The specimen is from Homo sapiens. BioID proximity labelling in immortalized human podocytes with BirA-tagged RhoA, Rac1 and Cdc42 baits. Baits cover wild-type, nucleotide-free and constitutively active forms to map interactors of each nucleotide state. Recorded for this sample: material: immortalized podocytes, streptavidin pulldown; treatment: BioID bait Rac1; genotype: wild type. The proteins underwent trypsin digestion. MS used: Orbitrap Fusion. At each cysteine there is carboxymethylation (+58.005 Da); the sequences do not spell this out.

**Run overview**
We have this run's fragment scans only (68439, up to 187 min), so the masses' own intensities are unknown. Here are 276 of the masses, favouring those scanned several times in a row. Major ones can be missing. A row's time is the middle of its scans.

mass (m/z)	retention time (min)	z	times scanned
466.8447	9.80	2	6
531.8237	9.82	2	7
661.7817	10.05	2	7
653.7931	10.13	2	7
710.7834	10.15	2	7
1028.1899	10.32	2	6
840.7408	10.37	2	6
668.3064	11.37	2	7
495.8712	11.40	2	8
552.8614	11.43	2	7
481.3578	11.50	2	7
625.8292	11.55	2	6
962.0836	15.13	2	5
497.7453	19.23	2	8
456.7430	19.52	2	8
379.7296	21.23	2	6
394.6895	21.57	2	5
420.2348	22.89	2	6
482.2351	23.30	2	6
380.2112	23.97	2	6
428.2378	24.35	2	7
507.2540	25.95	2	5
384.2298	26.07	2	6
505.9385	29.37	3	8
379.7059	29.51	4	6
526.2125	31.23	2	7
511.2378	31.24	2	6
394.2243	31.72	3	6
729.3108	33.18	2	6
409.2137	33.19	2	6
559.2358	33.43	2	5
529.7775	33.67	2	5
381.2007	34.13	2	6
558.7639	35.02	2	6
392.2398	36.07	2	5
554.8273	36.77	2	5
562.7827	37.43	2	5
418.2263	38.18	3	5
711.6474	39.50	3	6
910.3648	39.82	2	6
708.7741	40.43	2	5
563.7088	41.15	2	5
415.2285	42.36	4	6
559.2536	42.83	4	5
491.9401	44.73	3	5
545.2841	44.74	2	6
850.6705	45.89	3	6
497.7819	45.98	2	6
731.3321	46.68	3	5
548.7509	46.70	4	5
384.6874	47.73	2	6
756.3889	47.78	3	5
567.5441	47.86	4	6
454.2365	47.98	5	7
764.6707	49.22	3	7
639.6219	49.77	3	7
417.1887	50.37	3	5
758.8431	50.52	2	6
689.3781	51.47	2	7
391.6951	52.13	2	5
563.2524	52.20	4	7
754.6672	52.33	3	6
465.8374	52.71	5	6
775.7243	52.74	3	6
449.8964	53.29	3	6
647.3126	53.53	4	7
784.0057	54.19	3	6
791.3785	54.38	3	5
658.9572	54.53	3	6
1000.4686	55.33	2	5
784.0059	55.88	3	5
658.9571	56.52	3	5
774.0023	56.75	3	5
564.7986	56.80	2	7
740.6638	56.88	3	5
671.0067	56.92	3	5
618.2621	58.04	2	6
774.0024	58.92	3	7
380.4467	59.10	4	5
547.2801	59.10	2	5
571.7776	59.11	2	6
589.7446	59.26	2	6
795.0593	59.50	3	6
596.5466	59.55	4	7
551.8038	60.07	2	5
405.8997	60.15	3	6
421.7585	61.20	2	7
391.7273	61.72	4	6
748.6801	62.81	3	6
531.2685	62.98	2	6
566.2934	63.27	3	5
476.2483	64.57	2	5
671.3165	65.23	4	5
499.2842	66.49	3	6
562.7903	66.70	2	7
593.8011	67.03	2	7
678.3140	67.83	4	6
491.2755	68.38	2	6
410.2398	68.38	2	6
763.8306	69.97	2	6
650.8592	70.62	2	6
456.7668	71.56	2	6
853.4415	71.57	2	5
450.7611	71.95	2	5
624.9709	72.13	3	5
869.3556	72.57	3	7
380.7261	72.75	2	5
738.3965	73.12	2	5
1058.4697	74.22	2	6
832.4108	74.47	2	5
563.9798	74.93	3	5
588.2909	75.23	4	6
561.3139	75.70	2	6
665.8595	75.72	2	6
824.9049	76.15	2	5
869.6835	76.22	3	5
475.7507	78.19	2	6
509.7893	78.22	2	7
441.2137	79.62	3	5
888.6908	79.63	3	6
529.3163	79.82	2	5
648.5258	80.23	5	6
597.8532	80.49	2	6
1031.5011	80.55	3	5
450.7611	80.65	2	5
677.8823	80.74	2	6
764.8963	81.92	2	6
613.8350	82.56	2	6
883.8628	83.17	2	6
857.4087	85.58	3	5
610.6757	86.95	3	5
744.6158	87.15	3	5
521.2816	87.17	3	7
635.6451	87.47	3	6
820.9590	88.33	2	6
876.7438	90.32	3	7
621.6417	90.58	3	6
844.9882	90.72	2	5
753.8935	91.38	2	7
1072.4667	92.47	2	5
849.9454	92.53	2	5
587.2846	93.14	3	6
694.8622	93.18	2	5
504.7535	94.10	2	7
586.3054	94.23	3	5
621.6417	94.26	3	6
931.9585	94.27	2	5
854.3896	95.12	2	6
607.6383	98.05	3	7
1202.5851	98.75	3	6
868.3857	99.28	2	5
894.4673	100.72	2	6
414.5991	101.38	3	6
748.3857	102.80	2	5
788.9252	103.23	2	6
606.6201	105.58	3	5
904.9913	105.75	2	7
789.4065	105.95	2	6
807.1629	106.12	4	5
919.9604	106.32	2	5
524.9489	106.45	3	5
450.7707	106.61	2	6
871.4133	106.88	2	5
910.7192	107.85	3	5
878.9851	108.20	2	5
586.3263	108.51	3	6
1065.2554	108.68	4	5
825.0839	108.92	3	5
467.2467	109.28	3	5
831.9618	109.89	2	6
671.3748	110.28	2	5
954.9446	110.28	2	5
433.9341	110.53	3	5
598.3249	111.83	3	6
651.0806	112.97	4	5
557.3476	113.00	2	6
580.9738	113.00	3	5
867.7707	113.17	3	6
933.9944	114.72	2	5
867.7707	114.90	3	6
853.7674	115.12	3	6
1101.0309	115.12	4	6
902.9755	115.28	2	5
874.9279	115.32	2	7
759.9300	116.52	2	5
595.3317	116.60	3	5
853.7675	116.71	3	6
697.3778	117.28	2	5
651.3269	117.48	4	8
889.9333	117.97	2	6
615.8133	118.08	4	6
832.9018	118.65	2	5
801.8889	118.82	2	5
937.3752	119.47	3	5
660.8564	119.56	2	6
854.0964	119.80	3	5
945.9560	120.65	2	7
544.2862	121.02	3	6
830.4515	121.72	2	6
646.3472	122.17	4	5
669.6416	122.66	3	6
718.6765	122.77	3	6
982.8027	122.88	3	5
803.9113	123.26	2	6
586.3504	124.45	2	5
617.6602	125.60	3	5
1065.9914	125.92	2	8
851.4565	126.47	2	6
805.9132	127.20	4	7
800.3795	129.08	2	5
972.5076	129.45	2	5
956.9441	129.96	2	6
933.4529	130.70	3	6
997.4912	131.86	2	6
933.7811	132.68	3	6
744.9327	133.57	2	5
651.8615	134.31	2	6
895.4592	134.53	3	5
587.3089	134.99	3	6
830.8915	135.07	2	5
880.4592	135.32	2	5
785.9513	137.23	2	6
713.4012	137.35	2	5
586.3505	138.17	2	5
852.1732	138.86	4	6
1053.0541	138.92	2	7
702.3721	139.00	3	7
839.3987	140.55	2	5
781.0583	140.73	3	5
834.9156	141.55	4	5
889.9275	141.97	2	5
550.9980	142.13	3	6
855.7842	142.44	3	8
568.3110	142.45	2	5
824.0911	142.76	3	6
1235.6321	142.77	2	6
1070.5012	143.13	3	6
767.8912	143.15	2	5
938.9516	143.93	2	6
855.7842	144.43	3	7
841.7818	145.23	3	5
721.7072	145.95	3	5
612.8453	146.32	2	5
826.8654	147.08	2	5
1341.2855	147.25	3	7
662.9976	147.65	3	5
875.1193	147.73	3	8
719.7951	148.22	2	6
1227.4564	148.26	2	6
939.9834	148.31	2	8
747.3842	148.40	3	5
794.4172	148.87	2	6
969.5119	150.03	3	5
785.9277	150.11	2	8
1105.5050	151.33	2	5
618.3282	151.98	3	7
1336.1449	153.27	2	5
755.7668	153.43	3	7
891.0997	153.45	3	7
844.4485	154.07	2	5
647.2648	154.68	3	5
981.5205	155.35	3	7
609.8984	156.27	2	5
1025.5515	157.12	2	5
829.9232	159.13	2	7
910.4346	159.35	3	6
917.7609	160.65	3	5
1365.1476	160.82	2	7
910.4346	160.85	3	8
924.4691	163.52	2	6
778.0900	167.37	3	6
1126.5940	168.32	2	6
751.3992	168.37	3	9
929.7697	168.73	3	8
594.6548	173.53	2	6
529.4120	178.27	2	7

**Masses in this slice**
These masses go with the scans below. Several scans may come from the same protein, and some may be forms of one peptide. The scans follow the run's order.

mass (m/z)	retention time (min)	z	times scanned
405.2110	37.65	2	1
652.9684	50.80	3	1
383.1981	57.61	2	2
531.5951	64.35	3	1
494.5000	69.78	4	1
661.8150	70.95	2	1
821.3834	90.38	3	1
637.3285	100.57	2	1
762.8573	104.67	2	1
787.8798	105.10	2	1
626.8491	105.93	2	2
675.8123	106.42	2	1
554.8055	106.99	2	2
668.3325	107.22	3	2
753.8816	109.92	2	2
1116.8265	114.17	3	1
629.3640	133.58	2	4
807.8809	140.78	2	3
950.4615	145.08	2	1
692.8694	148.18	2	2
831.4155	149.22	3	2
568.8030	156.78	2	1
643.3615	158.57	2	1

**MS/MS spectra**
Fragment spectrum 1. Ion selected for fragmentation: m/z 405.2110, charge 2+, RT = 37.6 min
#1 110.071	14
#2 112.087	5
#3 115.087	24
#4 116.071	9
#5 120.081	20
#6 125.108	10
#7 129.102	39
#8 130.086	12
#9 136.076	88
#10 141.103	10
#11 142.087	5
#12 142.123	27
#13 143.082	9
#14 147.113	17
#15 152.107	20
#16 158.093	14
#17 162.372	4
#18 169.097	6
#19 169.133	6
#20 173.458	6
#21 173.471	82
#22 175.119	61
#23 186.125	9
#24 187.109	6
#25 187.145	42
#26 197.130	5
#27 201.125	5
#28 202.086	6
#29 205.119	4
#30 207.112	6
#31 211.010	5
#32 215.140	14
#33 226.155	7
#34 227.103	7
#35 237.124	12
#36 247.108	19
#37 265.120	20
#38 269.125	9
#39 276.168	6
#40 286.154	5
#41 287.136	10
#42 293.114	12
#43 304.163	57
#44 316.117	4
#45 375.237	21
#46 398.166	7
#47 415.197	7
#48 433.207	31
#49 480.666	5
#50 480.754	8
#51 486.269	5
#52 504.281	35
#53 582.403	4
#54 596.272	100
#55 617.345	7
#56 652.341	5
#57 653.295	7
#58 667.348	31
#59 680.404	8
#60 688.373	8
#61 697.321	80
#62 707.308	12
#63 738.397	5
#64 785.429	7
Peptide matches:
1. AAYEVTR | 80%
Fragment ions:
#1 110.071	14 ?
#2 112.087	5 immonium R-NH3
#3 115.087	24 a(2)
#4 116.071	9 ?
#5 120.081	20 ?
#6 125.108	10 ?
#7 129.102	39 ?
#8 130.086	12 ?
#9 136.076	88 immonium Y
#10 141.103	10 ?
#11 142.087	5 ?
#12 142.123	27 ?
#13 143.082	9 b(2)
#14 147.113	17 ?
#15 152.107	20 ?
#16 158.093	14 y(1)-NH3
#17 162.372	4 ?
#18 169.097	6 ?
#19 169.133	6 ?
#20 173.458	6 ?
#21 173.471	82 ?
#22 175.119	61 y(1)
#23 186.125	9 ?
#24 187.109	6 ?
#25 187.145	42 ?
#26 197.130	5 ?
#27 201.125	5 ?
#28 202.086	6 ?
#29 205.119	4 ?
#30 207.112	6 ?
#31 211.010	5 ?
#32 215.140	14 ?
#33 226.155	7 ?
#34 227.103	7 ?
#35 237.124	12 ?
#36 247.108	19 ?
#37 265.120	20 ?
#38 269.125	9 ?
#39 276.168	6 y(2)
#40 286.154	5 ?
#41 287.136	10 ?
#42 293.114	12 ?
#43 304.163	57 ?
#44 316.117	4 ?
#45 375.237	21 y(3)
#46 398.166	7 ?
#47 415.197	7 ?
#48 433.207	31 ?
#49 480.666	5 ?
#50 480.754	8 ?
#51 486.269	5 y(4)-H2O
#52 504.281	35 y(4)
#53 582.403	4 ?
#54 596.272	100 ?
#55 617.345	7 ?
#56 652.341	5 ?
#57 653.295	7 ?
#58 667.348	31 y(5)
#59 680.404	8 ?
#60 688.373	8 ?
#61 697.321	80 ?
#62 707.308	12 ?
#63 738.397	5 ?
#64 785.429	7 ?

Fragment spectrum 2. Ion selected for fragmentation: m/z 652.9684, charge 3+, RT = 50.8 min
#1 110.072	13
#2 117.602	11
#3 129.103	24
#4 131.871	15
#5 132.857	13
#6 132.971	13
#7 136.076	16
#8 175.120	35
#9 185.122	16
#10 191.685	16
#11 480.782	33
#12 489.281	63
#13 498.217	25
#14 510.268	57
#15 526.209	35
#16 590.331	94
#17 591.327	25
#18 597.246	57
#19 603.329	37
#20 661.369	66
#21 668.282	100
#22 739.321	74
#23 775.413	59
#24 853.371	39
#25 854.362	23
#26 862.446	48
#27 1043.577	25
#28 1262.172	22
Peptide matches:
1. (-17.03)-QYNHAAANQNSNATSNIR | 99%
Fragment ions:
#1 110.072	13 immonium H
#2 117.602	11 ?
#3 129.103	24 ?
#4 131.871	15 ?
#5 132.857	13 ?
#6 132.971	13 ?
#7 136.076	16 immonium Y
#8 175.120	35 y(1)
#9 185.122	16 ?
#10 191.685	16 ?
#11 480.782	33 ?
#12 489.281	63 y(4)
#13 498.217	25 a(4)
#14 510.268	57 ?
#15 526.209	35 b(4)
#16 590.331	94 y(5)
#17 591.327	25 ?
#18 597.246	57 b(5)
#19 603.329	37 ?
#20 661.369	66 y(6)
#21 668.282	100 b(6)
#22 739.321	74 b(7)
#23 775.413	59 y(7)
#24 853.371	39 b(8)
#25 854.362	23 ?
#26 862.446	48 y(8)
#27 1043.577	25 ?
#28 1262.172	22 ?

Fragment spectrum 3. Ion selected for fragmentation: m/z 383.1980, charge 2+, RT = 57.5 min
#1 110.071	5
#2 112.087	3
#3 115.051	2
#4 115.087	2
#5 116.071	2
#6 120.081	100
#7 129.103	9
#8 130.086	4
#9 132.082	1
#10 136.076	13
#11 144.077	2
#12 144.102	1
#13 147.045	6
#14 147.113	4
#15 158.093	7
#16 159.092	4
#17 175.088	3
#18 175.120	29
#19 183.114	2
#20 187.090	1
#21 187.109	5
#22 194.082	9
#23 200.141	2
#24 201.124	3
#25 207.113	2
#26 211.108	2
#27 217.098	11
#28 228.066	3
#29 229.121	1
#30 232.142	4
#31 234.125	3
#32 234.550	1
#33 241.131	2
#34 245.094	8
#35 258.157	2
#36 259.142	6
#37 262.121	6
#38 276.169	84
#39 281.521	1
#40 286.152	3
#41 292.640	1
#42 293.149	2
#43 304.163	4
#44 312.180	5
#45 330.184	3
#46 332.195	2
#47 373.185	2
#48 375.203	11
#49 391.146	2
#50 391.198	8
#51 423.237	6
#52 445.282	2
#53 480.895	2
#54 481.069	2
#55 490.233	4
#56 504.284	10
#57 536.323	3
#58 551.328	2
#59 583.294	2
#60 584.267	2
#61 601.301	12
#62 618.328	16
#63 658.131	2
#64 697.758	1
Peptide matches:
1. GGFLDTR | 95%
Fragment ions:
#1 110.071	5 ?
#2 112.087	3 immonium R-NH3
#3 115.051	2 b(2)
#4 115.087	2 ?
#5 116.071	2 ?
#6 120.081	100 immonium F
#7 129.103	9 ?
#8 130.086	4 ?
#9 132.082	1 ?
#10 136.076	13 ?
#11 144.077	2 ?
#12 144.102	1 ?
#13 147.045	6 ?
#14 147.113	4 ?
#15 158.093	7 y(1)-NH3
#16 159.092	4 ?
#17 175.088	3 ?
#18 175.120	29 y(1)
#19 183.114	2 ?
#20 187.090	1 ?
#21 187.109	5 ?
#22 194.082	9 ?
#23 200.141	2 ?
#24 201.124	3 internal LD-CO
#25 207.113	2 ?
#26 211.108	2 ?
#27 217.098	11 ?
#28 228.066	3 ?
#29 229.121	1 internal LD
#30 232.142	4 ?
#31 234.125	3 a(3)
#32 234.550	1 ?
#33 241.131	2 ?
#34 245.094	8 ?
#35 258.157	2 y(2)-H2O
#36 259.142	6 y(2)-NH3
#37 262.121	6 b(3)
#38 276.169	84 y(2)
#39 281.521	1 ?
#40 286.152	3 ?
#41 292.640	1 ?
#42 293.149	2 ?
#43 304.163	4 ?
#44 312.180	5 ?
#45 330.184	3 ?
#46 332.195	2 ?
#47 373.185	2 y(3)-H2O
#48 375.203	11 b(4)
#49 391.146	2 ?
#50 391.198	8 y(3)
#51 423.237	6 ?
#52 445.282	2 ?
#53 480.895	2 ?
#54 481.069	2 ?
#55 490.233	4 b(5)
#56 504.284	10 y(4)
#57 536.323	3 ?
#58 551.328	2 ?
#59 583.294	2 ?
#60 584.267	2 ?
#61 601.301	12 ?
#62 618.328	16 ?
#63 658.131	2 ?
#64 697.758	1 ?

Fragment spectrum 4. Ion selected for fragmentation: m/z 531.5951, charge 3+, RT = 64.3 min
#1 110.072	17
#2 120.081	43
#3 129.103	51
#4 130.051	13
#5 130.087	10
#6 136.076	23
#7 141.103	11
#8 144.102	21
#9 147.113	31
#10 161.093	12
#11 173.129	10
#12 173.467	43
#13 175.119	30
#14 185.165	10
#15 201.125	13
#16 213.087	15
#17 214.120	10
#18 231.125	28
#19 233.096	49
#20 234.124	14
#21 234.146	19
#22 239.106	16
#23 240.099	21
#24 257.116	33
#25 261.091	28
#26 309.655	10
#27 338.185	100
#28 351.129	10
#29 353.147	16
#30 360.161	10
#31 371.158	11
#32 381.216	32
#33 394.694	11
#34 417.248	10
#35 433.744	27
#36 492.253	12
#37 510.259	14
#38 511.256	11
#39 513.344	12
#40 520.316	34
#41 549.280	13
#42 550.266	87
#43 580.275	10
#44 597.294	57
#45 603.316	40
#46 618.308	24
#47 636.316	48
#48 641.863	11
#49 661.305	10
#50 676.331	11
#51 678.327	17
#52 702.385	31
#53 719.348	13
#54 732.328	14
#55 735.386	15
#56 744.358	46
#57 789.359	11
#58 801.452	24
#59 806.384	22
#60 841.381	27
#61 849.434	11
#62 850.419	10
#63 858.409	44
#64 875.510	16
Peptide matches:
1. KHPDASVNFSEFSK | 99%
Fragment ions:
#1 110.072	17 immonium H
#2 120.081	43 immonium F
#3 129.103	51 y(1)-H2O
#4 130.051	13 ?
#5 130.087	10 y(1)-NH3
#6 136.076	23 ?
#7 141.103	11 ?
#8 144.102	21 ?
#9 147.113	31 y(1)
#10 161.093	12 ?
#11 173.129	10 ?
#12 173.467	43 ?
#13 175.119	30 ?
#14 185.165	10 ?
#15 201.125	13 ?
#16 213.087	15 ?
#17 214.120	10 ?
#18 231.125	28 ?
#19 233.096	49 ?
#20 234.124	14 ?
#21 234.146	19 y(2)
#22 239.106	16 ?
#23 240.099	21 ?
#24 257.116	33 ?
#25 261.091	28 ?
#26 309.655	10 b(6)-H2O(2+)
#27 338.185	100 ?
#28 351.129	10 ?
#29 353.147	16 ?
#30 360.161	10 ?
#31 371.158	11 internal PDAS
#32 381.216	32 y(3)
#33 394.694	11 ?
#34 417.248	10 ?
#35 433.744	27 ?
#36 492.253	12 y(4)-H2O
#37 510.259	14 y(4)
#38 511.256	11 ?
#39 513.344	12 ?
#40 520.316	34 ?
#41 549.280	13 b(5)
#42 550.266	87 ?
#43 580.275	10 y(5)-NH3
#44 597.294	57 y(5)
#45 603.316	40 ?
#46 618.308	24 b(6)-H2O
#47 636.316	48 b(6)
#48 641.863	11 ?
#49 661.305	10 ?
#50 676.331	11 ?
#51 678.327	17 ?
#52 702.385	31 ?
#53 719.348	13 ?
#54 732.328	14 ?
#55 735.386	15 b(7)
#56 744.358	46 y(6)
#57 789.359	11 ?
#58 801.452	24 ?
#59 806.384	22 ?
#60 841.381	27 y(7)-NH3
#61 849.434	11 b(8)
#62 850.419	10 ?
#63 858.409	44 y(7)
#64 875.510	16 ?

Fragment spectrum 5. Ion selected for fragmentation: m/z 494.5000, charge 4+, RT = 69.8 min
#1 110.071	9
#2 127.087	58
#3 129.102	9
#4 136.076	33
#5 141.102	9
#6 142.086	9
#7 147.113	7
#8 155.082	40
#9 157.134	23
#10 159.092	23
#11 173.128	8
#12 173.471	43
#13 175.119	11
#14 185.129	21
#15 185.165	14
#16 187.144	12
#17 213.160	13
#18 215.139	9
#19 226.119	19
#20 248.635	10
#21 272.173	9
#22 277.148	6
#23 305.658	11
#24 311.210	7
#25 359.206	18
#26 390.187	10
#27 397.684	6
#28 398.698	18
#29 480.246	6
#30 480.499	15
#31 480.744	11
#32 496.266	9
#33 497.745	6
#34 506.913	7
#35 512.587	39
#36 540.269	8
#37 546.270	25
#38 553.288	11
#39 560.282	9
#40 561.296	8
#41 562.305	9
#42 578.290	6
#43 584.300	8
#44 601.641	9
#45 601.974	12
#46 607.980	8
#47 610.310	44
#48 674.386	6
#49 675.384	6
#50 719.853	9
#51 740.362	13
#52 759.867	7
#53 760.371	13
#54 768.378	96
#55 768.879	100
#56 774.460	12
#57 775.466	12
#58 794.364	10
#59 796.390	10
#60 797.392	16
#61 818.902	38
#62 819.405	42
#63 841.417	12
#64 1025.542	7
Peptide matches:
1. GPALTPIRDEEWGGHSPR | 99%
Fragment ions:
#1 110.071	9 immonium H
#2 127.087	58 a(2)
#3 129.102	9 ?
#4 136.076	33 ?
#5 141.102	9 ?
#6 142.086	9 ?
#7 147.113	7 ?
#8 155.082	40 b(2)
#9 157.134	23 internal AL-CO
#10 159.092	23 immonium W
#11 173.128	8 ?
#12 173.471	43 ?
#13 175.119	11 y(1)
#14 185.129	21 internal AL
#15 185.165	14 ?
#16 187.144	12 internal LT-CO
#17 213.160	13 ?
#18 215.139	9 internal LT
#19 226.119	19 b(3)
#20 248.635	10 y(4)(2+)
#21 272.173	9 y(2)
#22 277.148	6 y(5)(2+)
#23 305.658	11 y(6)(2+)
#24 311.210	7 ?
#25 359.206	18 y(3)
#26 390.187	10 y(7)-NH3(2+)
#27 397.684	6 ?
#28 398.698	18 y(7)(2+)
#29 480.246	6 y(17)(4+)
#30 480.499	15 ?
#31 480.744	11 ?
#32 496.266	9 y(4)
#33 497.745	6 ?
#34 506.913	7 ?
#35 512.587	39 y(13)(3+)
#36 540.269	8 ?
#37 546.270	25 y(14)(3+)
#38 553.288	11 y(5)
#39 560.282	9 ?
#40 561.296	8 ?
#41 562.305	9 ?
#42 578.290	6 ?
#43 584.300	8 ?
#44 601.641	9 ?
#45 601.974	12 ?
#46 607.980	8 ?
#47 610.310	44 y(6)
#48 674.386	6 ?
#49 675.384	6 ?
#50 719.853	9 y(12)(2+)
#51 740.362	13 b(14)(2+)
#52 759.867	7 y(13)-NH3(2+)
#53 760.371	13 ?
#54 768.378	96 y(13)(2+)
#55 768.879	100 y(13)(2+) isotope
#56 774.460	12 ?
#57 775.466	12 ?
#58 794.364	10 ?
#59 796.390	10 y(7)
#60 797.392	16 ?
#61 818.902	38 y(14)(2+)
#62 819.405	42 y(14)(2+) isotope
#63 841.417	12 ?
#64 1025.542	7 ?

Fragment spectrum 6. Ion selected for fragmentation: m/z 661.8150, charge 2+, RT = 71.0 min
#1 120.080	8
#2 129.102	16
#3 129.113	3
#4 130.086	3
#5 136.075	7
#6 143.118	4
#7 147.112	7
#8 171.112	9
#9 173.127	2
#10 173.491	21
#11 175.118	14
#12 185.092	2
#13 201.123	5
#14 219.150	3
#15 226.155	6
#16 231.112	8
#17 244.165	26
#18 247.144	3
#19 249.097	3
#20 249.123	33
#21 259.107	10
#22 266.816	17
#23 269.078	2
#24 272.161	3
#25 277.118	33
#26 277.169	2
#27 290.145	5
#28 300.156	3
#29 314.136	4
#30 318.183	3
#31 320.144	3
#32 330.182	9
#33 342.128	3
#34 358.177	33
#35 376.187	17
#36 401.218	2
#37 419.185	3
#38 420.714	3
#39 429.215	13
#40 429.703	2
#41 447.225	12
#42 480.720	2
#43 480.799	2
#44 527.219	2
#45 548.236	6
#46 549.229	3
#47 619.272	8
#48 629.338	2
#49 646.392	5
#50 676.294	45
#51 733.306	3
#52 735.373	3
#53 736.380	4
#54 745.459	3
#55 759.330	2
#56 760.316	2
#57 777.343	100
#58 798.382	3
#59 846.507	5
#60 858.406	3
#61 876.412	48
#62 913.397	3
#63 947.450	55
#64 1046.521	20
Peptide matches:
1. EFVAVTGAEEDR | 99%
Fragment ions:
#1 120.080	8 immonium F
#2 129.102	16 ?
#3 129.113	3 immonium R
#4 130.086	3 ?
#5 136.075	7 ?
#6 143.118	4 internal VA-CO
#7 147.112	7 ?
#8 171.112	9 internal VA
#9 173.127	2 ?
#10 173.491	21 ?
#11 175.118	14 y(1)
#12 185.092	2 ?
#13 201.123	5 internal VT
#14 219.150	3 internal FV-CO
#15 226.155	6 ?
#16 231.112	8 ?
#17 244.165	26 ?
#18 247.144	3 internal FV
#19 249.097	3 ?
#20 249.123	33 a(2)
#21 259.107	10 b(2)-H2O
#22 266.816	17 ?
#23 269.078	2 ?
#24 272.161	3 internal AVT
#25 277.118	33 b(2)
#26 277.169	2 ?
#27 290.145	5 y(2)
#28 300.156	3 ?
#29 314.136	4 ?
#30 318.183	3 internal FVA
#31 320.144	3 ?
#32 330.182	9 ?
#33 342.128	3 ?
#34 358.177	33 b(3)-H2O
#35 376.187	17 b(3)
#36 401.218	2 ?
#37 419.185	3 y(3)
#38 420.714	3 ?
#39 429.215	13 b(4)-H2O
#40 429.703	2 y(8)-H2O(2+)
#41 447.225	12 b(4)
#42 480.720	2 ?
#43 480.799	2 ?
#44 527.219	2 ?
#45 548.236	6 y(4)
#46 549.229	3 ?
#47 619.272	8 y(5)
#48 629.338	2 b(6)-H2O
#49 646.392	5 ?
#50 676.294	45 y(6)
#51 733.306	3 ?
#52 735.373	3 ?
#53 736.380	4 ?
#54 745.459	3 ?
#55 759.330	2 y(7)-H2O
#56 760.316	2 y(7)-NH3
#57 777.343	100 y(7)
#58 798.382	3 ?
#59 846.507	5 ?
#60 858.406	3 y(8)-H2O
#61 876.412	48 y(8)
#62 913.397	3 ?
#63 947.450	55 y(9)
#64 1046.521	20 y(10)

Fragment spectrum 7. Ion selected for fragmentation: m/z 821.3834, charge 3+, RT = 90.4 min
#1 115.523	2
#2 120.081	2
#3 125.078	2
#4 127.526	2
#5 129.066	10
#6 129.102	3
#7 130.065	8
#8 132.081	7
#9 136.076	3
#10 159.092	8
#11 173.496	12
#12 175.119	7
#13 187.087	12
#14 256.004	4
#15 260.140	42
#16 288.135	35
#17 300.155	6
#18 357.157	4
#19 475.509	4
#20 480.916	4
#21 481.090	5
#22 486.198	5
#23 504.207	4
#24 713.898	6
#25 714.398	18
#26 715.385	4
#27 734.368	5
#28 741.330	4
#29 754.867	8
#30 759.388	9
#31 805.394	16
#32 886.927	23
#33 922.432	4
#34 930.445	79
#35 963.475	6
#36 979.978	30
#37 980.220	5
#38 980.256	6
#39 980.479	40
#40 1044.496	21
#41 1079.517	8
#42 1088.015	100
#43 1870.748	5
Peptide matches:
1. TWSEVSYTYRPETQGQSWTR | 99%
Fragment ions:
#1 115.523	2 ?
#2 120.081	2 ?
#3 125.078	2 ?
#4 127.526	2 ?
#5 129.066	10 ?
#6 129.102	3 ?
#7 130.065	8 ?
#8 132.081	7 ?
#9 136.076	3 immonium Y
#10 159.092	8 immonium W
#11 173.496	12 ?
#12 175.119	7 y(1)
#13 187.087	12 ?
#14 256.004	4 ?
#15 260.140	42 a(2)
#16 288.135	35 b(2)
#17 300.155	6 ?
#18 357.157	4 b(3)-H2O
#19 475.509	4 ?
#20 480.916	4 ?
#21 481.090	5 ?
#22 486.198	5 b(4)-H2O
#23 504.207	4 b(4)
#24 713.898	6 ?
#25 714.398	18 ?
#26 715.385	4 ?
#27 734.368	5 y(6)
#28 741.330	4 b(12)-H2O(2+)
#29 754.867	8 y(12)(2+)
#30 759.388	9 ?
#31 805.394	16 y(13)(2+)
#32 886.927	23 y(14)(2+)
#33 922.432	4 ?
#34 930.445	79 y(15)(2+)
#35 963.475	6 y(8)
#36 979.978	30 y(16)(2+)
#37 980.220	5 ?
#38 980.256	6 ?
#39 980.479	40 y(16)(2+) isotope
#40 1044.496	21 y(17)(2+)
#41 1079.517	8 y(18)-NH3(2+)
#42 1088.015	100 y(18)(2+)
#43 1870.748	5 ?

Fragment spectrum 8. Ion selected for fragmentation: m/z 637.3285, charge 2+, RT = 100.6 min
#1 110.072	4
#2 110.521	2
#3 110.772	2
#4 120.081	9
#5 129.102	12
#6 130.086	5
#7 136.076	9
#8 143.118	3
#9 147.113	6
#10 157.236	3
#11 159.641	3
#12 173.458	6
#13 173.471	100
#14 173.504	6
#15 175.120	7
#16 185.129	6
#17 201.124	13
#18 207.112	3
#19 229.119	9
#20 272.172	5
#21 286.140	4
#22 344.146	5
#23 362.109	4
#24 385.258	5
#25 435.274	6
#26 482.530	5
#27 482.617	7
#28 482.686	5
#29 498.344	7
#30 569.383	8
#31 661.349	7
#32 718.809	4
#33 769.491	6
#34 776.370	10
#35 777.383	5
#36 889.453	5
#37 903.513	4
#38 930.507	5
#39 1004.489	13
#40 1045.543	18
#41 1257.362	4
Peptide matches:
1. VEDCSIALLPR | 99%
Fragment ions:
#1 110.072	4 ?
#2 110.521	2 ?
#3 110.772	2 ?
#4 120.081	9 ?
#5 129.102	12 ?
#6 130.086	5 ?
#7 136.076	9 ?
#8 143.118	3 ?
#9 147.113	6 ?
#10 157.236	3 ?
#11 159.641	3 ?
#12 173.458	6 ?
#13 173.471	100 ?
#14 173.504	6 ?
#15 175.120	7 y(1)
#16 185.129	6 ?
#17 201.124	13 a(2)
#18 207.112	3 ?
#19 229.119	9 b(2)
#20 272.172	5 y(2)
#21 286.140	4 ?
#22 344.146	5 b(3)
#23 362.109	4 ?
#24 385.258	5 y(3)
#25 435.274	6 ?
#26 482.530	5 ?
#27 482.617	7 ?
#28 482.686	5 ?
#29 498.344	7 y(4)
#30 569.383	8 y(5)
#31 661.349	7 ?
#32 718.809	4 ?
#33 769.491	6 y(7)
#34 776.370	10 ?
#35 777.383	5 ?
#36 889.453	5 ?
#37 903.513	4 ?
#38 930.507	5 y(8)
#39 1004.489	13 ?
#40 1045.543	18 y(9)
#41 1257.362	4 ?

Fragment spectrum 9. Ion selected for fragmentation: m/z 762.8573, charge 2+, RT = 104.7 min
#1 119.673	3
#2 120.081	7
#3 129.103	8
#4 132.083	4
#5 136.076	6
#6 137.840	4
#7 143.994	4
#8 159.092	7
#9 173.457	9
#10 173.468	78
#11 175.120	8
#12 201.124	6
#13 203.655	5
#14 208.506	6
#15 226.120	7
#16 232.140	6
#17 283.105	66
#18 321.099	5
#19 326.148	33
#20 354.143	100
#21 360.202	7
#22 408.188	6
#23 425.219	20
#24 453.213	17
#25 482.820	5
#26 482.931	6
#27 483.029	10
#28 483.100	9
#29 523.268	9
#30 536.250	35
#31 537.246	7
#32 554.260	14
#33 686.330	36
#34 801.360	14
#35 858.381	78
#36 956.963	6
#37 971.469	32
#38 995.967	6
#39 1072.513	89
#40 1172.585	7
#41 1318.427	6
Peptide matches:
1. (-17.03)-QGNAVTLGDYYQGR | 99%
Fragment ions:
#1 119.673	3 ?
#2 120.081	7 ?
#3 129.103	8 ?
#4 132.083	4 ?
#5 136.076	6 immonium Y
#6 137.840	4 ?
#7 143.994	4 ?
#8 159.092	7 ?
#9 173.457	9 ?
#10 173.468	78 ?
#11 175.120	8 y(1)
#12 201.124	6 internal VT
#13 203.655	5 ?
#14 208.506	6 ?
#15 226.120	7 ?
#16 232.140	6 y(2)
#17 283.105	66 b(3)
#18 321.099	5 ?
#19 326.148	33 a(4)
#20 354.143	100 b(4)
#21 360.202	7 y(3)
#22 408.188	6 ?
#23 425.219	20 a(5)
#24 453.213	17 b(5)
#25 482.820	5 ?
#26 482.931	6 ?
#27 483.029	10 ?
#28 483.100	9 ?
#29 523.268	9 y(4)
#30 536.250	35 b(6)-H2O
#31 537.246	7 ?
#32 554.260	14 b(6)
#33 686.330	36 y(5)
#34 801.360	14 y(6)
#35 858.381	78 y(7)
#36 956.963	6 ?
#37 971.469	32 y(8)
#38 995.967	6 ?
#39 1072.513	89 y(9)
#40 1172.585	7 ?
#41 1318.427	6 ?

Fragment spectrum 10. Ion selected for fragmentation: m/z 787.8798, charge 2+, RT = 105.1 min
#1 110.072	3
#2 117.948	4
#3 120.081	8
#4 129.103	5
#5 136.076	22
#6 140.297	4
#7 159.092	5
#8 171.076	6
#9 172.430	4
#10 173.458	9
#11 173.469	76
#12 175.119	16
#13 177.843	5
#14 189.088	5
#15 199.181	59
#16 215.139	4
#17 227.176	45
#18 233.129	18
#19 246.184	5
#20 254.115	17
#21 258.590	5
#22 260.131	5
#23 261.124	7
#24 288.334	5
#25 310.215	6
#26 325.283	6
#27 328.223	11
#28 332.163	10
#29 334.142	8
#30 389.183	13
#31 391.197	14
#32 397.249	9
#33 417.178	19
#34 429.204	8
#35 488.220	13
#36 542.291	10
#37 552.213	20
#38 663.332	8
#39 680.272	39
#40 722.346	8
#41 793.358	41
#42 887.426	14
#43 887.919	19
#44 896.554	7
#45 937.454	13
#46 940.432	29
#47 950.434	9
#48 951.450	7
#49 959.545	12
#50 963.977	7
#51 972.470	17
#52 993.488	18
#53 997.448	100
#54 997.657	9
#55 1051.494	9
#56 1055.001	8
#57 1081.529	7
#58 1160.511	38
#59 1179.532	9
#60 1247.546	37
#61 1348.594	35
Peptide matches:
1. LLTSYGFIQCSER | 99%
Fragment ions:
#1 110.072	3 ?
#2 117.948	4 ?
#3 120.081	8 immonium F
#4 129.103	5 ?
#5 136.076	22 immonium Y
#6 140.297	4 ?
#7 159.092	5 ?
#8 171.076	6 internal TS-H2O
#9 172.430	4 ?
#10 173.458	9 ?
#11 173.469	76 ?
#12 175.119	16 y(1)
#13 177.843	5 ?
#14 189.088	5 internal TS
#15 199.181	59 a(2)
#16 215.139	4 internal LT
#17 227.176	45 b(2)
#18 233.129	18 ?
#19 246.184	5 ?
#20 254.115	17 ?
#21 258.590	5 ?
#22 260.131	5 ?
#23 261.124	7 ?
#24 288.334	5 ?
#25 310.215	6 b(3)-H2O
#26 325.283	6 ?
#27 328.223	11 b(3)
#28 332.163	10 ?
#29 334.142	8 ?
#30 389.183	13 ?
#31 391.197	14 y(3)
#32 397.249	9 b(4)-H2O
#33 417.178	19 ?
#34 429.204	8 ?
#35 488.220	13 ?
#36 542.291	10 ?
#37 552.213	20 y(4)
#38 663.332	8 ?
#39 680.272	39 y(5)
#40 722.346	8 ?
#41 793.358	41 y(6)
#42 887.426	14 ?
#43 887.919	19 ?
#44 896.554	7 ?
#45 937.454	13 ?
#46 940.432	29 y(7)
#47 950.434	9 ?
#48 951.450	7 ?
#49 959.545	12 ?
#50 963.977	7 ?
#51 972.470	17 ?
#52 993.488	18 ?
#53 997.448	100 y(8)
#54 997.657	9 ?
#55 1051.494	9 ?
#56 1055.001	8 ?
#57 1081.529	7 ?
#58 1160.511	38 y(9)
#59 1179.532	9 ?
#60 1247.546	37 y(10)
#61 1348.594	35 y(11)

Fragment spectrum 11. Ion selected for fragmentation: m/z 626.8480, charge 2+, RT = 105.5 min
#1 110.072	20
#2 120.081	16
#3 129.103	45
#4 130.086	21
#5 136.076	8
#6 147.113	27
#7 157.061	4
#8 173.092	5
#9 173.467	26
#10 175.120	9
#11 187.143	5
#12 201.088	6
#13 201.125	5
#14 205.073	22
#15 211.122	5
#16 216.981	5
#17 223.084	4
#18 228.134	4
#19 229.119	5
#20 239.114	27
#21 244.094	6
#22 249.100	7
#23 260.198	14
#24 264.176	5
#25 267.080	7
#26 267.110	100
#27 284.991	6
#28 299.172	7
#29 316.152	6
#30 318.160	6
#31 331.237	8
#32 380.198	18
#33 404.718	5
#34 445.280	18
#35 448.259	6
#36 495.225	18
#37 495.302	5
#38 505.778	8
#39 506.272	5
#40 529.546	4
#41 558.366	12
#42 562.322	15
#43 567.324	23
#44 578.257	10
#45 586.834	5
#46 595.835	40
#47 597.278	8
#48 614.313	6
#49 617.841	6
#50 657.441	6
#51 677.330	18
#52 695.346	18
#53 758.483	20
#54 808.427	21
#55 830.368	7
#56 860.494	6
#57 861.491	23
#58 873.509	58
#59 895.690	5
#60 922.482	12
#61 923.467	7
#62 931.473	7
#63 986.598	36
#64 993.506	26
Peptide matches:
1. (+27.99)-THIDTVINALK | 85%
Fragment ions:
#1 110.072	20 immonium H
#2 120.081	16 ?
#3 129.103	45 y(1)-H2O
#4 130.086	21 y(1)-NH3
#5 136.076	8 ?
#6 147.113	27 y(1)
#7 157.061	4 ?
#8 173.092	5 ?
#9 173.467	26 ?
#10 175.120	9 ?
#11 187.143	5 ?
#12 201.088	6 ?
#13 201.125	5 internal TV
#14 205.073	22 ?
#15 211.122	5 ?
#16 216.981	5 ?
#17 223.084	4 ?
#18 228.134	4 ?
#19 229.119	5 internal ID
#20 239.114	27 a(2)
#21 244.094	6 ?
#22 249.100	7 b(2)-H2O
#23 260.198	14 y(2)
#24 264.176	5 ?
#25 267.080	7 ?
#26 267.110	100 b(2)
#27 284.991	6 ?
#28 299.172	7 internal INA
#29 316.152	6 internal DTV
#30 318.160	6 ?
#31 331.237	8 y(3)
#32 380.198	18 b(3)
#33 404.718	5 b(7)(2+)
#34 445.280	18 y(4)
#35 448.259	6 ?
#36 495.225	18 b(4)
#37 495.302	5 ?
#38 505.778	8 ?
#39 506.272	5 ?
#40 529.546	4 ?
#41 558.366	12 y(5)
#42 562.322	15 ?
#43 567.324	23 ?
#44 578.257	10 b(5)-H2O
#45 586.834	5 ?
#46 595.835	40 ?
#47 597.278	8 ?
#48 614.313	6 ?
#49 617.841	6 precursor-H2O(2+)
#50 657.441	6 y(6)
#51 677.330	18 b(6)-H2O
#52 695.346	18 b(6)
#53 758.483	20 y(7)
#54 808.427	21 b(7)
#55 830.368	7 ?
#56 860.494	6 ?
#57 861.491	23 ?
#58 873.509	58 y(8)
#59 895.690	5 ?
#60 922.482	12 b(8)
#61 923.467	7 ?
#62 931.473	7 ?
#63 986.598	36 y(9)
#64 993.506	26 b(9)

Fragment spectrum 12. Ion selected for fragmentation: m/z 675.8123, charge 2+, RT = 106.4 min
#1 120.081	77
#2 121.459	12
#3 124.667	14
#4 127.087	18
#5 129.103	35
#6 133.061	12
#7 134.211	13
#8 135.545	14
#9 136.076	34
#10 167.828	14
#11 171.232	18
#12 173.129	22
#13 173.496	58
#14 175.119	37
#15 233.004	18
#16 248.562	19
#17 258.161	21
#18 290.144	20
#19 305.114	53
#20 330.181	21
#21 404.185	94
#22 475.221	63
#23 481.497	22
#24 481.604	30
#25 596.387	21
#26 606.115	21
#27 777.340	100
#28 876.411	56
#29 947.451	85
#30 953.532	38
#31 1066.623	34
Compared with scan 6, this peptide measures about 27.99 Da heavier. The peaks in common include scan 6's y(1), y(2), y(7), y(8) and y(9). Shifted by that mass: that scan's b(2) to 305.11, b(3) to 404.19, b(4) to 475.22.
Peptide matches:
1. (+27.99)-EFVAVTGAEEDR | 90%
Fragment ions:
#1 120.081	77 immonium F
#2 121.459	12 ?
#3 124.667	14 ?
#4 127.087	18 ?
#5 129.103	35 ?
#6 133.061	12 ?
#7 134.211	13 ?
#8 135.545	14 ?
#9 136.076	34 ?
#10 167.828	14 ?
#11 171.232	18 ?
#12 173.129	22 ?
#13 173.496	58 ?
#14 175.119	37 y(1)
#15 233.004	18 ?
#16 248.562	19 ?
#17 258.161	21 ?
#18 290.144	20 y(2)
#19 305.114	53 b(2)
#20 330.181	21 ?
#21 404.185	94 b(3)
#22 475.221	63 b(4)
#23 481.497	22 ?
#24 481.604	30 ?
#25 596.387	21 ?
#26 606.115	21 ?
#27 777.340	100 y(7)
#28 876.411	56 y(8)
#29 947.451	85 y(9)
#30 953.532	38 ?
#31 1066.623	34 ?

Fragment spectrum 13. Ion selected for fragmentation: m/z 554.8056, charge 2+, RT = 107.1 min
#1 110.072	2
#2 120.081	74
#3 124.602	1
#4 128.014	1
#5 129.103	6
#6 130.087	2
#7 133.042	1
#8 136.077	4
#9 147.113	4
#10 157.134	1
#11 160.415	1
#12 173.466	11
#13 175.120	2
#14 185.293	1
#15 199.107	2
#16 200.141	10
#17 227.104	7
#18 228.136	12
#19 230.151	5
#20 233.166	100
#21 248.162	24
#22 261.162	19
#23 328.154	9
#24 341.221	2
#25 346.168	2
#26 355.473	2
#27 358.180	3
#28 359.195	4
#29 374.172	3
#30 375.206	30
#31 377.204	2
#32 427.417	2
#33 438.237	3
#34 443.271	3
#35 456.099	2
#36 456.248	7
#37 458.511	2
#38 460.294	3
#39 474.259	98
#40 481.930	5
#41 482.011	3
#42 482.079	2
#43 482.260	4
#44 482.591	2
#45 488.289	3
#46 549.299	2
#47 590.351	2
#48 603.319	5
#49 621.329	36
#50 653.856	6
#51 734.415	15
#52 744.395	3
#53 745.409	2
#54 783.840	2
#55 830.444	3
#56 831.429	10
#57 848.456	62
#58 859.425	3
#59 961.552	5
Peptide matches:
1. FINLFPETK | 99%
Fragment ions:
#1 110.072	2 ?
#2 120.081	74 immonium F
#3 124.602	1 ?
#4 128.014	1 ?
#5 129.103	6 y(1)-H2O
#6 130.087	2 y(1)-NH3
#7 133.042	1 ?
#8 136.077	4 ?
#9 147.113	4 y(1)
#10 157.134	1 ?
#11 160.415	1 ?
#12 173.466	11 ?
#13 175.120	2 ?
#14 185.293	1 ?
#15 199.107	2 internal PE-CO
#16 200.141	10 internal IN-CO
#17 227.104	7 internal PE
#18 228.136	12 internal IN
#19 230.151	5 y(2)-H2O
#20 233.166	100 a(2)
#21 248.162	24 y(2)
#22 261.162	19 b(2)
#23 328.154	9 internal PET
#24 341.221	2 internal INL
#25 346.168	2 ?
#26 355.473	2 ?
#27 358.180	3 b(3)-NH3
#28 359.195	4 y(3)-H2O
#29 374.172	3 internal FPE
#30 375.206	30 b(3)
#31 377.204	2 y(3)
#32 427.417	2 ?
#33 438.237	3 ?
#34 443.271	3 ?
#35 456.099	2 ?
#36 456.248	7 y(4)-H2O
#37 458.511	2 ?
#38 460.294	3 a(4)
#39 474.259	98 y(4)
#40 481.930	5 ?
#41 482.011	3 ?
#42 482.079	2 ?
#43 482.260	4 ?
#44 482.591	2 ?
#45 488.289	3 b(4)
#46 549.299	2 ?
#47 590.351	2 ?
#48 603.319	5 y(5)-H2O
#49 621.329	36 y(5)
#50 653.856	6 ?
#51 734.415	15 y(6)
#52 744.395	3 ?
#53 745.409	2 ?
#54 783.840	2 ?
#55 830.444	3 y(7)-H2O
#56 831.429	10 y(7)-NH3
#57 848.456	62 y(7)
#58 859.425	3 ?
#59 961.552	5 ?

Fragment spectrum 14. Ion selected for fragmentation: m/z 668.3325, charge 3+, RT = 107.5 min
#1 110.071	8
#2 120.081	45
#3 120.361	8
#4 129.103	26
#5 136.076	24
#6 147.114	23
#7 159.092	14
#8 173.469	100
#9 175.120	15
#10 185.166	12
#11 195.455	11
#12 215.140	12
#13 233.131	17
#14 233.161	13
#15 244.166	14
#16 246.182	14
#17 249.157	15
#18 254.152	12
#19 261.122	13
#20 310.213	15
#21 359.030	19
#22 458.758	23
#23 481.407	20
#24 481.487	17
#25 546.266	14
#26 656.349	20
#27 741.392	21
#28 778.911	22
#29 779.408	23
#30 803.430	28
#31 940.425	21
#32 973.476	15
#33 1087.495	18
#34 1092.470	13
Peptide matches:
1. RPPSAFFLFCSEYRPK | 90%
Fragment ions:
#1 110.071	8 ?
#2 120.081	45 immonium F
#3 120.361	8 ?
#4 129.103	26 y(1)-H2O
#5 136.076	24 immonium Y
#6 147.114	23 y(1)
#7 159.092	14 ?
#8 173.469	100 ?
#9 175.120	15 ?
#10 185.166	12 ?
#11 195.455	11 ?
#12 215.140	12 ?
#13 233.131	17 ?
#14 233.161	13 ?
#15 244.166	14 y(2)
#16 246.182	14 ?
#17 249.157	15 ?
#18 254.152	12 ?
#19 261.122	13 ?
#20 310.213	15 ?
#21 359.030	19 ?
#22 458.758	23 b(8)(2+)
#23 481.407	20 ?
#24 481.487	17 ?
#25 546.266	14 internal EYRP
#26 656.349	20 b(6)
#27 741.392	21 ?
#28 778.911	22 ?
#29 779.408	23 y(6)
#30 803.430	28 b(7)
#31 940.425	21 y(7)
#32 973.476	15 ?
#33 1087.495	18 y(8)
#34 1092.470	13 ?

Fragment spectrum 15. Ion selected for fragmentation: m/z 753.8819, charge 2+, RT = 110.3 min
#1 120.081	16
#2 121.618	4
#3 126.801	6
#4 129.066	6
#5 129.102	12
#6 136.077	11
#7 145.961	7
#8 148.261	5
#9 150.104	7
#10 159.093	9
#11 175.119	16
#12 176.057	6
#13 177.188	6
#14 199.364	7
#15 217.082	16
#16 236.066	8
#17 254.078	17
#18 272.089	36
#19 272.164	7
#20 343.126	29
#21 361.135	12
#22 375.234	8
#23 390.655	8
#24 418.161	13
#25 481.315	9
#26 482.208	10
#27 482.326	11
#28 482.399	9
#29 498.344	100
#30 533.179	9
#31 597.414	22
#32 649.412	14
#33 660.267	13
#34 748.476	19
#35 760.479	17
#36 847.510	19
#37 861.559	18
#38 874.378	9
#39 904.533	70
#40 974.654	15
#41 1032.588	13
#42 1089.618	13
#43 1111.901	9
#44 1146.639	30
Peptide matches:
1. (+27.99)-SSSAGGQGSYVPLLR | 80%
Fragment ions:
#1 120.081	16 ?
#2 121.618	4 ?
#3 126.801	6 ?
#4 129.066	6 internal AG
#5 129.102	12 ?
#6 136.077	11 immonium Y
#7 145.961	7 ?
#8 148.261	5 ?
#9 150.104	7 ?
#10 159.093	9 ?
#11 175.119	16 y(1)
#12 176.057	6 ?
#13 177.188	6 ?
#14 199.364	7 ?
#15 217.082	16 ?
#16 236.066	8 ?
#17 254.078	17 ?
#18 272.089	36 b(3)-H2O
#19 272.164	7 ?
#20 343.126	29 b(4)-H2O
#21 361.135	12 b(4)
#22 375.234	8 ?
#23 390.655	8 ?
#24 418.161	13 b(5)
#25 481.315	9 y(4)-NH3
#26 482.208	10 ?
#27 482.326	11 ?
#28 482.399	9 ?
#29 498.344	100 y(4)
#30 533.179	9 ?
#31 597.414	22 y(5)
#32 649.412	14 ?
#33 660.267	13 b(8)
#34 748.476	19 ?
#35 760.479	17 y(6)
#36 847.510	19 y(7)
#37 861.559	18 ?
#38 874.378	9 ?
#39 904.533	70 y(8)
#40 974.654	15 ?
#41 1032.588	13 y(9)
#42 1089.618	13 y(10)
#43 1111.901	9 ?
#44 1146.639	30 y(11)

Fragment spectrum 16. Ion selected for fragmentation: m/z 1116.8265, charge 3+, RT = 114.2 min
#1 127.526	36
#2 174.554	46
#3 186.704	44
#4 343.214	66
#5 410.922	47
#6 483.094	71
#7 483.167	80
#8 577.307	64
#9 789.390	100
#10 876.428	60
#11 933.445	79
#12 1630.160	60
Peptide matches:
1. ILAPGEEENLEFEEDEEEGGAGAGSPDSFPAR | 60%
Fragment ions:
#1 127.526	36 ?
#2 174.554	46 ?
#3 186.704	44 ?
#4 343.214	66 y(3)
#5 410.922	47 ?
#6 483.094	71 ?
#7 483.167	80 ?
#8 577.307	64 y(5)
#9 789.390	100 y(7)
#10 876.428	60 y(8)
#11 933.445	79 y(9)
#12 1630.160	60 ?

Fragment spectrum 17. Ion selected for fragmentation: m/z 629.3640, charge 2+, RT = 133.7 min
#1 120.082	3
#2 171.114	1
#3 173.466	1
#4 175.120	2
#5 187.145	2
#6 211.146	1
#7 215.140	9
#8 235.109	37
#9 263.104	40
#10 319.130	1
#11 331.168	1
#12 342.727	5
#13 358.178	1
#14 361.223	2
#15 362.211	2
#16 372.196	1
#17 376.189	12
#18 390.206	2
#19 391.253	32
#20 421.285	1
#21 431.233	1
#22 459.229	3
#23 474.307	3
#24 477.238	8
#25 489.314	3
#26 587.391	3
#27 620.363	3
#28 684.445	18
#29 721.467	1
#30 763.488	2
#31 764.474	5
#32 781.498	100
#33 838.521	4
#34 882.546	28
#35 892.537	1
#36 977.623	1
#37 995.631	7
Peptide matches:
1. DFLTPPLLSVR | 99%
Fragment ions:
#1 120.082	3 immonium F
#2 171.114	1 ?
#3 173.466	1 ?
#4 175.120	2 y(1)
#5 187.145	2 internal LT-CO
#6 211.146	1 internal PL
#7 215.140	9 internal LT
#8 235.109	37 a(2)
#9 263.104	40 b(2)
#10 319.130	1 ?
#11 331.168	1 ?
#12 342.727	5 y(6)(2+)
#13 358.178	1 b(3)-H2O
#14 361.223	2 y(3)
#15 362.211	2 internal FLT
#16 372.196	1 ?
#17 376.189	12 b(3)
#18 390.206	2 ?
#19 391.253	32 y(7)(2+)
#20 421.285	1 internal PPLL
#21 431.233	1 ?
#22 459.229	3 b(4)-H2O
#23 474.307	3 y(4)
#24 477.238	8 b(4)
#25 489.314	3 y(9)-H2O(2+)
#26 587.391	3 y(5)
#27 620.363	3 precursor-H2O(2+)
#28 684.445	18 y(6)
#29 721.467	1 ?
#30 763.488	2 y(7)-H2O
#31 764.474	5 y(7)-NH3
#32 781.498	100 y(7)
#33 838.521	4 ?
#34 882.546	28 y(8)
#35 892.537	1 ?
#36 977.623	1 y(9)-H2O
#37 995.631	7 y(9)

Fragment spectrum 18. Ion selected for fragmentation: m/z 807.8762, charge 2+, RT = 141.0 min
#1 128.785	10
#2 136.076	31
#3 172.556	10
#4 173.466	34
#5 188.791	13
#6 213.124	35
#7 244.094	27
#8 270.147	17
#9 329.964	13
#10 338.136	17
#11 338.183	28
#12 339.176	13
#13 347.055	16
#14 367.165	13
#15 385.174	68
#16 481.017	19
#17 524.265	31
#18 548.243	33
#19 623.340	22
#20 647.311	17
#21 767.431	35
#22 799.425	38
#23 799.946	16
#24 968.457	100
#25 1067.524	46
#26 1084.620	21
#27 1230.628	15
Peptide matches:
1. (+27.99)-IAGDYVSEEVWYR | 90%
Fragment ions:
#1 128.785	10 ?
#2 136.076	31 immonium Y
#3 172.556	10 ?
#4 173.466	34 ?
#5 188.791	13 ?
#6 213.124	35 b(2)
#7 244.094	27 internal AGD
#8 270.147	17 b(3)
#9 329.964	13 ?
#10 338.136	17 ?
#11 338.183	28 y(2)
#12 339.176	13 ?
#13 347.055	16 ?
#14 367.165	13 b(4)-H2O
#15 385.174	68 b(4)
#16 481.017	19 ?
#17 524.265	31 y(3)
#18 548.243	33 b(5)
#19 623.340	22 y(4)
#20 647.311	17 b(6)
#21 767.431	35 ?
#22 799.425	38 ?
#23 799.946	16 ?
#24 968.457	100 y(7)
#25 1067.524	46 y(8)
#26 1084.620	21 ?
#27 1230.628	15 ?

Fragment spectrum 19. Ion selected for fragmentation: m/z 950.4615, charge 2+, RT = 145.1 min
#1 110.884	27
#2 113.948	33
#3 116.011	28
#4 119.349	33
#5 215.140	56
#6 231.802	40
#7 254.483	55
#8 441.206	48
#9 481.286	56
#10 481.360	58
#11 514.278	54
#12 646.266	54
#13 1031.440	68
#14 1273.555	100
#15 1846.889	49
Peptide matches:
1. LALTDILEQEQCFYR | 90%
Fragment ions:
#1 110.884	27 ?
#2 113.948	33 ?
#3 116.011	28 ?
#4 119.349	33 ?
#5 215.140	56 ?
#6 231.802	40 ?
#7 254.483	55 ?
#8 441.206	48 ?
#9 481.286	56 ?
#10 481.360	58 ?
#11 514.278	54 b(5)
#12 646.266	54 y(4)
#13 1031.440	68 y(7)
#14 1273.555	100 y(9)
#15 1846.889	49 ?

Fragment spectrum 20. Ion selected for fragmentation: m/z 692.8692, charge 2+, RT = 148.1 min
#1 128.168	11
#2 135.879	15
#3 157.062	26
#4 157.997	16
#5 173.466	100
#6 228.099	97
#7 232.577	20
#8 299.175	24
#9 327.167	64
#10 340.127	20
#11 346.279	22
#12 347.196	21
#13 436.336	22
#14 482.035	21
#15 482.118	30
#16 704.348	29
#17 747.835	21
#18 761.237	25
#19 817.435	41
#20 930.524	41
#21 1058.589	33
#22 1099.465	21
Peptide matches:
1. (+27.99)-QAVQILDELAEK | 90%
Fragment ions:
#1 128.168	11 ?
#2 135.879	15 ?
#3 157.062	26 b(1)
#4 157.997	16 ?
#5 173.466	100 ?
#6 228.099	97 b(2)
#7 232.577	20 ?
#8 299.175	24 a(3)
#9 327.167	64 b(3)
#10 340.127	20 ?
#11 346.279	22 ?
#12 347.196	21 y(3)
#13 436.336	22 ?
#14 482.035	21 ?
#15 482.118	30 ?
#16 704.348	29 y(6)
#17 747.835	21 ?
#18 761.237	25 ?
#19 817.435	41 y(7)
#20 930.524	41 y(8)
#21 1058.589	33 y(9)
#22 1099.465	21 ?

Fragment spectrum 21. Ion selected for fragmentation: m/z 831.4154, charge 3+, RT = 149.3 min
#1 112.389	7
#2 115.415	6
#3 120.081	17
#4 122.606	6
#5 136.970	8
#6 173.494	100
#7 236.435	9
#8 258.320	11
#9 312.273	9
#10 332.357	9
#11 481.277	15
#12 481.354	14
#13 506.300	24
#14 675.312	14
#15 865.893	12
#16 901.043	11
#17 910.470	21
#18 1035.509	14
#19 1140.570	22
Peptide matches: not identified

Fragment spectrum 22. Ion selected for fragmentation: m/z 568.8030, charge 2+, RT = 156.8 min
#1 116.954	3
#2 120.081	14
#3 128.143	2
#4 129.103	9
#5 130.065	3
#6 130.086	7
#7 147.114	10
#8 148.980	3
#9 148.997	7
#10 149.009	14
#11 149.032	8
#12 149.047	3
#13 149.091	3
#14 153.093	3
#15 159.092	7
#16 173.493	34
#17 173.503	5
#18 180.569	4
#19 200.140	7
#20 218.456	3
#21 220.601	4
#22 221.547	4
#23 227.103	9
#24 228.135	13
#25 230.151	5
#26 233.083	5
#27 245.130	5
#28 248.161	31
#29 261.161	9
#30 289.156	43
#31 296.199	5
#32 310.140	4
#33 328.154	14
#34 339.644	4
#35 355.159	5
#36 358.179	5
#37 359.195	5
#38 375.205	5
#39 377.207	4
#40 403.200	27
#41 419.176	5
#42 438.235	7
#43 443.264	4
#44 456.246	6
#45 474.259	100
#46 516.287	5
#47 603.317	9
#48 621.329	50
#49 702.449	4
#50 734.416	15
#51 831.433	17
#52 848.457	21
Against scan 13, the neutral mass is about 27.99 Da heavier. Recurring here: scan 13's y(1), y(2), y(3), y(4), y(5), y(6) and y(7). Shifted by that mass: scan 13's b(2) to 289.16, b(3) to 403.20, b(4) to 516.29.
Peptide matches:
1. (+27.99)-FINLFPETK | 85%
Fragment ions:
#1 116.954	3 ?
#2 120.081	14 immonium F
#3 128.143	2 ?
#4 129.103	9 y(1)-H2O
#5 130.065	3 ?
#6 130.086	7 y(1)-NH3
#7 147.114	10 y(1)
#8 148.980	3 ?
#9 148.997	7 ?
#10 149.009	14 ?
#11 149.032	8 ?
#12 149.047	3 ?
#13 149.091	3 ?
#14 153.093	3 ?
#15 159.092	7 ?
#16 173.493	34 ?
#17 173.503	5 ?
#18 180.569	4 ?
#19 200.140	7 internal IN-CO
#20 218.456	3 ?
#21 220.601	4 ?
#22 221.547	4 ?
#23 227.103	9 internal PE
#24 228.135	13 internal IN
#25 230.151	5 y(2)-H2O
#26 233.083	5 ?
#27 245.130	5 internal FP
#28 248.161	31 y(2)
#29 261.161	9 a(2)
#30 289.156	43 b(2)
#31 296.199	5 ?
#32 310.140	4 internal PET-H2O
#33 328.154	14 internal PET
#34 339.644	4 ?
#35 355.159	5 ?
#36 358.179	5 ?
#37 359.195	5 y(3)-H2O
#38 375.205	5 a(3)
#39 377.207	4 y(3)
#40 403.200	27 b(3)
#41 419.176	5 ?
#42 438.235	7 ?
#43 443.264	4 ?
#44 456.246	6 y(4)-H2O
#45 474.259	100 y(4)
#46 516.287	5 b(4)
#47 603.317	9 y(5)-H2O
#48 621.329	50 y(5)
#49 702.449	4 ?
#50 734.416	15 y(6)
#51 831.433	17 y(7)-NH3
#52 848.457	21 y(7)

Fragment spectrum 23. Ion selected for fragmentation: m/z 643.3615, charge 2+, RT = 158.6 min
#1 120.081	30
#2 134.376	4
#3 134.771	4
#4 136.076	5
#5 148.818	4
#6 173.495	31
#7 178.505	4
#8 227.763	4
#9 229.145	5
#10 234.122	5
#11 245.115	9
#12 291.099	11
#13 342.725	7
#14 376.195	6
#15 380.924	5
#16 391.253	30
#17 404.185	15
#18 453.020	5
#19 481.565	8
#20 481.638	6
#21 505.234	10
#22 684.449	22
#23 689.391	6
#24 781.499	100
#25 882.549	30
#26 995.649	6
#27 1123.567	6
Peptide matches:
1. (+27.99)-DFLTPPLLSVR | 40%
Fragment ions:
#1 120.081	30 immonium F
#2 134.376	4 ?
#3 134.771	4 ?
#4 136.076	5 ?
#5 148.818	4 ?
#6 173.495	31 ?
#7 178.505	4 ?
#8 227.763	4 ?
#9 229.145	5 ?
#10 234.122	5 ?
#11 245.115	9 ?
#12 291.099	11 b(2)
#13 342.725	7 y(6)(2+)
#14 376.195	6 ?
#15 380.924	5 ?
#16 391.253	30 y(7)(2+)
#17 404.185	15 b(3)
#18 453.020	5 ?
#19 481.565	8 ?
#20 481.638	6 ?
#21 505.234	10 b(4)
#22 684.449	22 y(6)
#23 689.391	6 ?
#24 781.499	100 y(7)
#25 882.549	30 y(8)
#26 995.649	6 ?
#27 1123.567	6 ?

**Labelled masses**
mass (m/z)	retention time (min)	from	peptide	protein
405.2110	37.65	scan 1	AAYEVTR (uncertain)	STXBP2, if the peptide is right
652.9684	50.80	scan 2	(-17.03)-QYNHAAANQNSNATSNIR	USP6NL
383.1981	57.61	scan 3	GGFLDTR	SHC3
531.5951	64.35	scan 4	KHPDASVNFSEFSK	HMGB1
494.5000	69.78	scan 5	GPALTPIRDEEWGGHSPR	LSR
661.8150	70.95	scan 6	EFVAVTGAEEDR	NSFL1C
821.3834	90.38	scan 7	TWSEVSYTYRPETQGQSWTR	USP6NL
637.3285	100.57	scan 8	VEDCSIALLPR	PTPRM
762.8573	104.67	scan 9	(-17.03)-QGNAVTLGDYYQGR	LSR
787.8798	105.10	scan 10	LLTSYGFIQCSER	CSDE1
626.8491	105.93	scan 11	(+27.99)-THIDTVINALK	AP2A1
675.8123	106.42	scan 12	(+27.99)-EFVAVTGAEEDR	NSFL1C
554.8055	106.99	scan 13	FINLFPETK	AP2A1
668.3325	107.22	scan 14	RPPSAFFLFCSEYRPK	HMGB1
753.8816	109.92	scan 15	(+27.99)-SSSAGGQGSYVPLLR (uncertain)	LSR, if the peptide is right
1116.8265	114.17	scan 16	ILAPGEEENLEFEEDEEEGGAGAGSPDSFPAR (uncertain)	AIDA, if the peptide is right
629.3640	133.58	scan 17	DFLTPPLLSVR	AP2A1
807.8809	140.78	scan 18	(+27.99)-IAGDYVSEEVWYR	AP2A1 (or a close relative)
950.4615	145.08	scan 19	LALTDILEQEQCFYR	TAF2
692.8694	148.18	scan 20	(+27.99)-QAVQILDELAEK	SH3GL1
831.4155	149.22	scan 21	unassigned	-
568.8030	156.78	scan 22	(+27.99)-FINLFPETK	AP2A1
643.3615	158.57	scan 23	(+27.99)-DFLTPPLLSVR (only a guess)	AP2A1, if the peptide is right

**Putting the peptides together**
- Scans 2 and 7: 2 peptides of USP6 N-terminal-like protein (USP6NL, Q92738). These scans cover residues 463-480 and 735-754 of its 828 residues.
- Scans 4 and 14: 2 peptides of High mobility group protein B1 (HMGB1, P09429). These scans cover residues 30-43 and 97-112 of its 215 residues.
- Scans 5 and 9: 2 peptides of Lipolysis-stimulated lipoprotein receptor (LSR, Q86X29). These scans cover residues 180-193 and 449-466 of its 649 residues. Scan 15 may belong here too.
- Scans 11, 13, 17, 18 and 22: 4 peptides of AP-2 complex subunit alpha-1 (AP2A1, O95782). These scans cover residues 368-378, 452-464, 548-556 and 833-843 of its 977 residues. 1 of the peptides could also come from a close relative. Scan 23 may belong here too.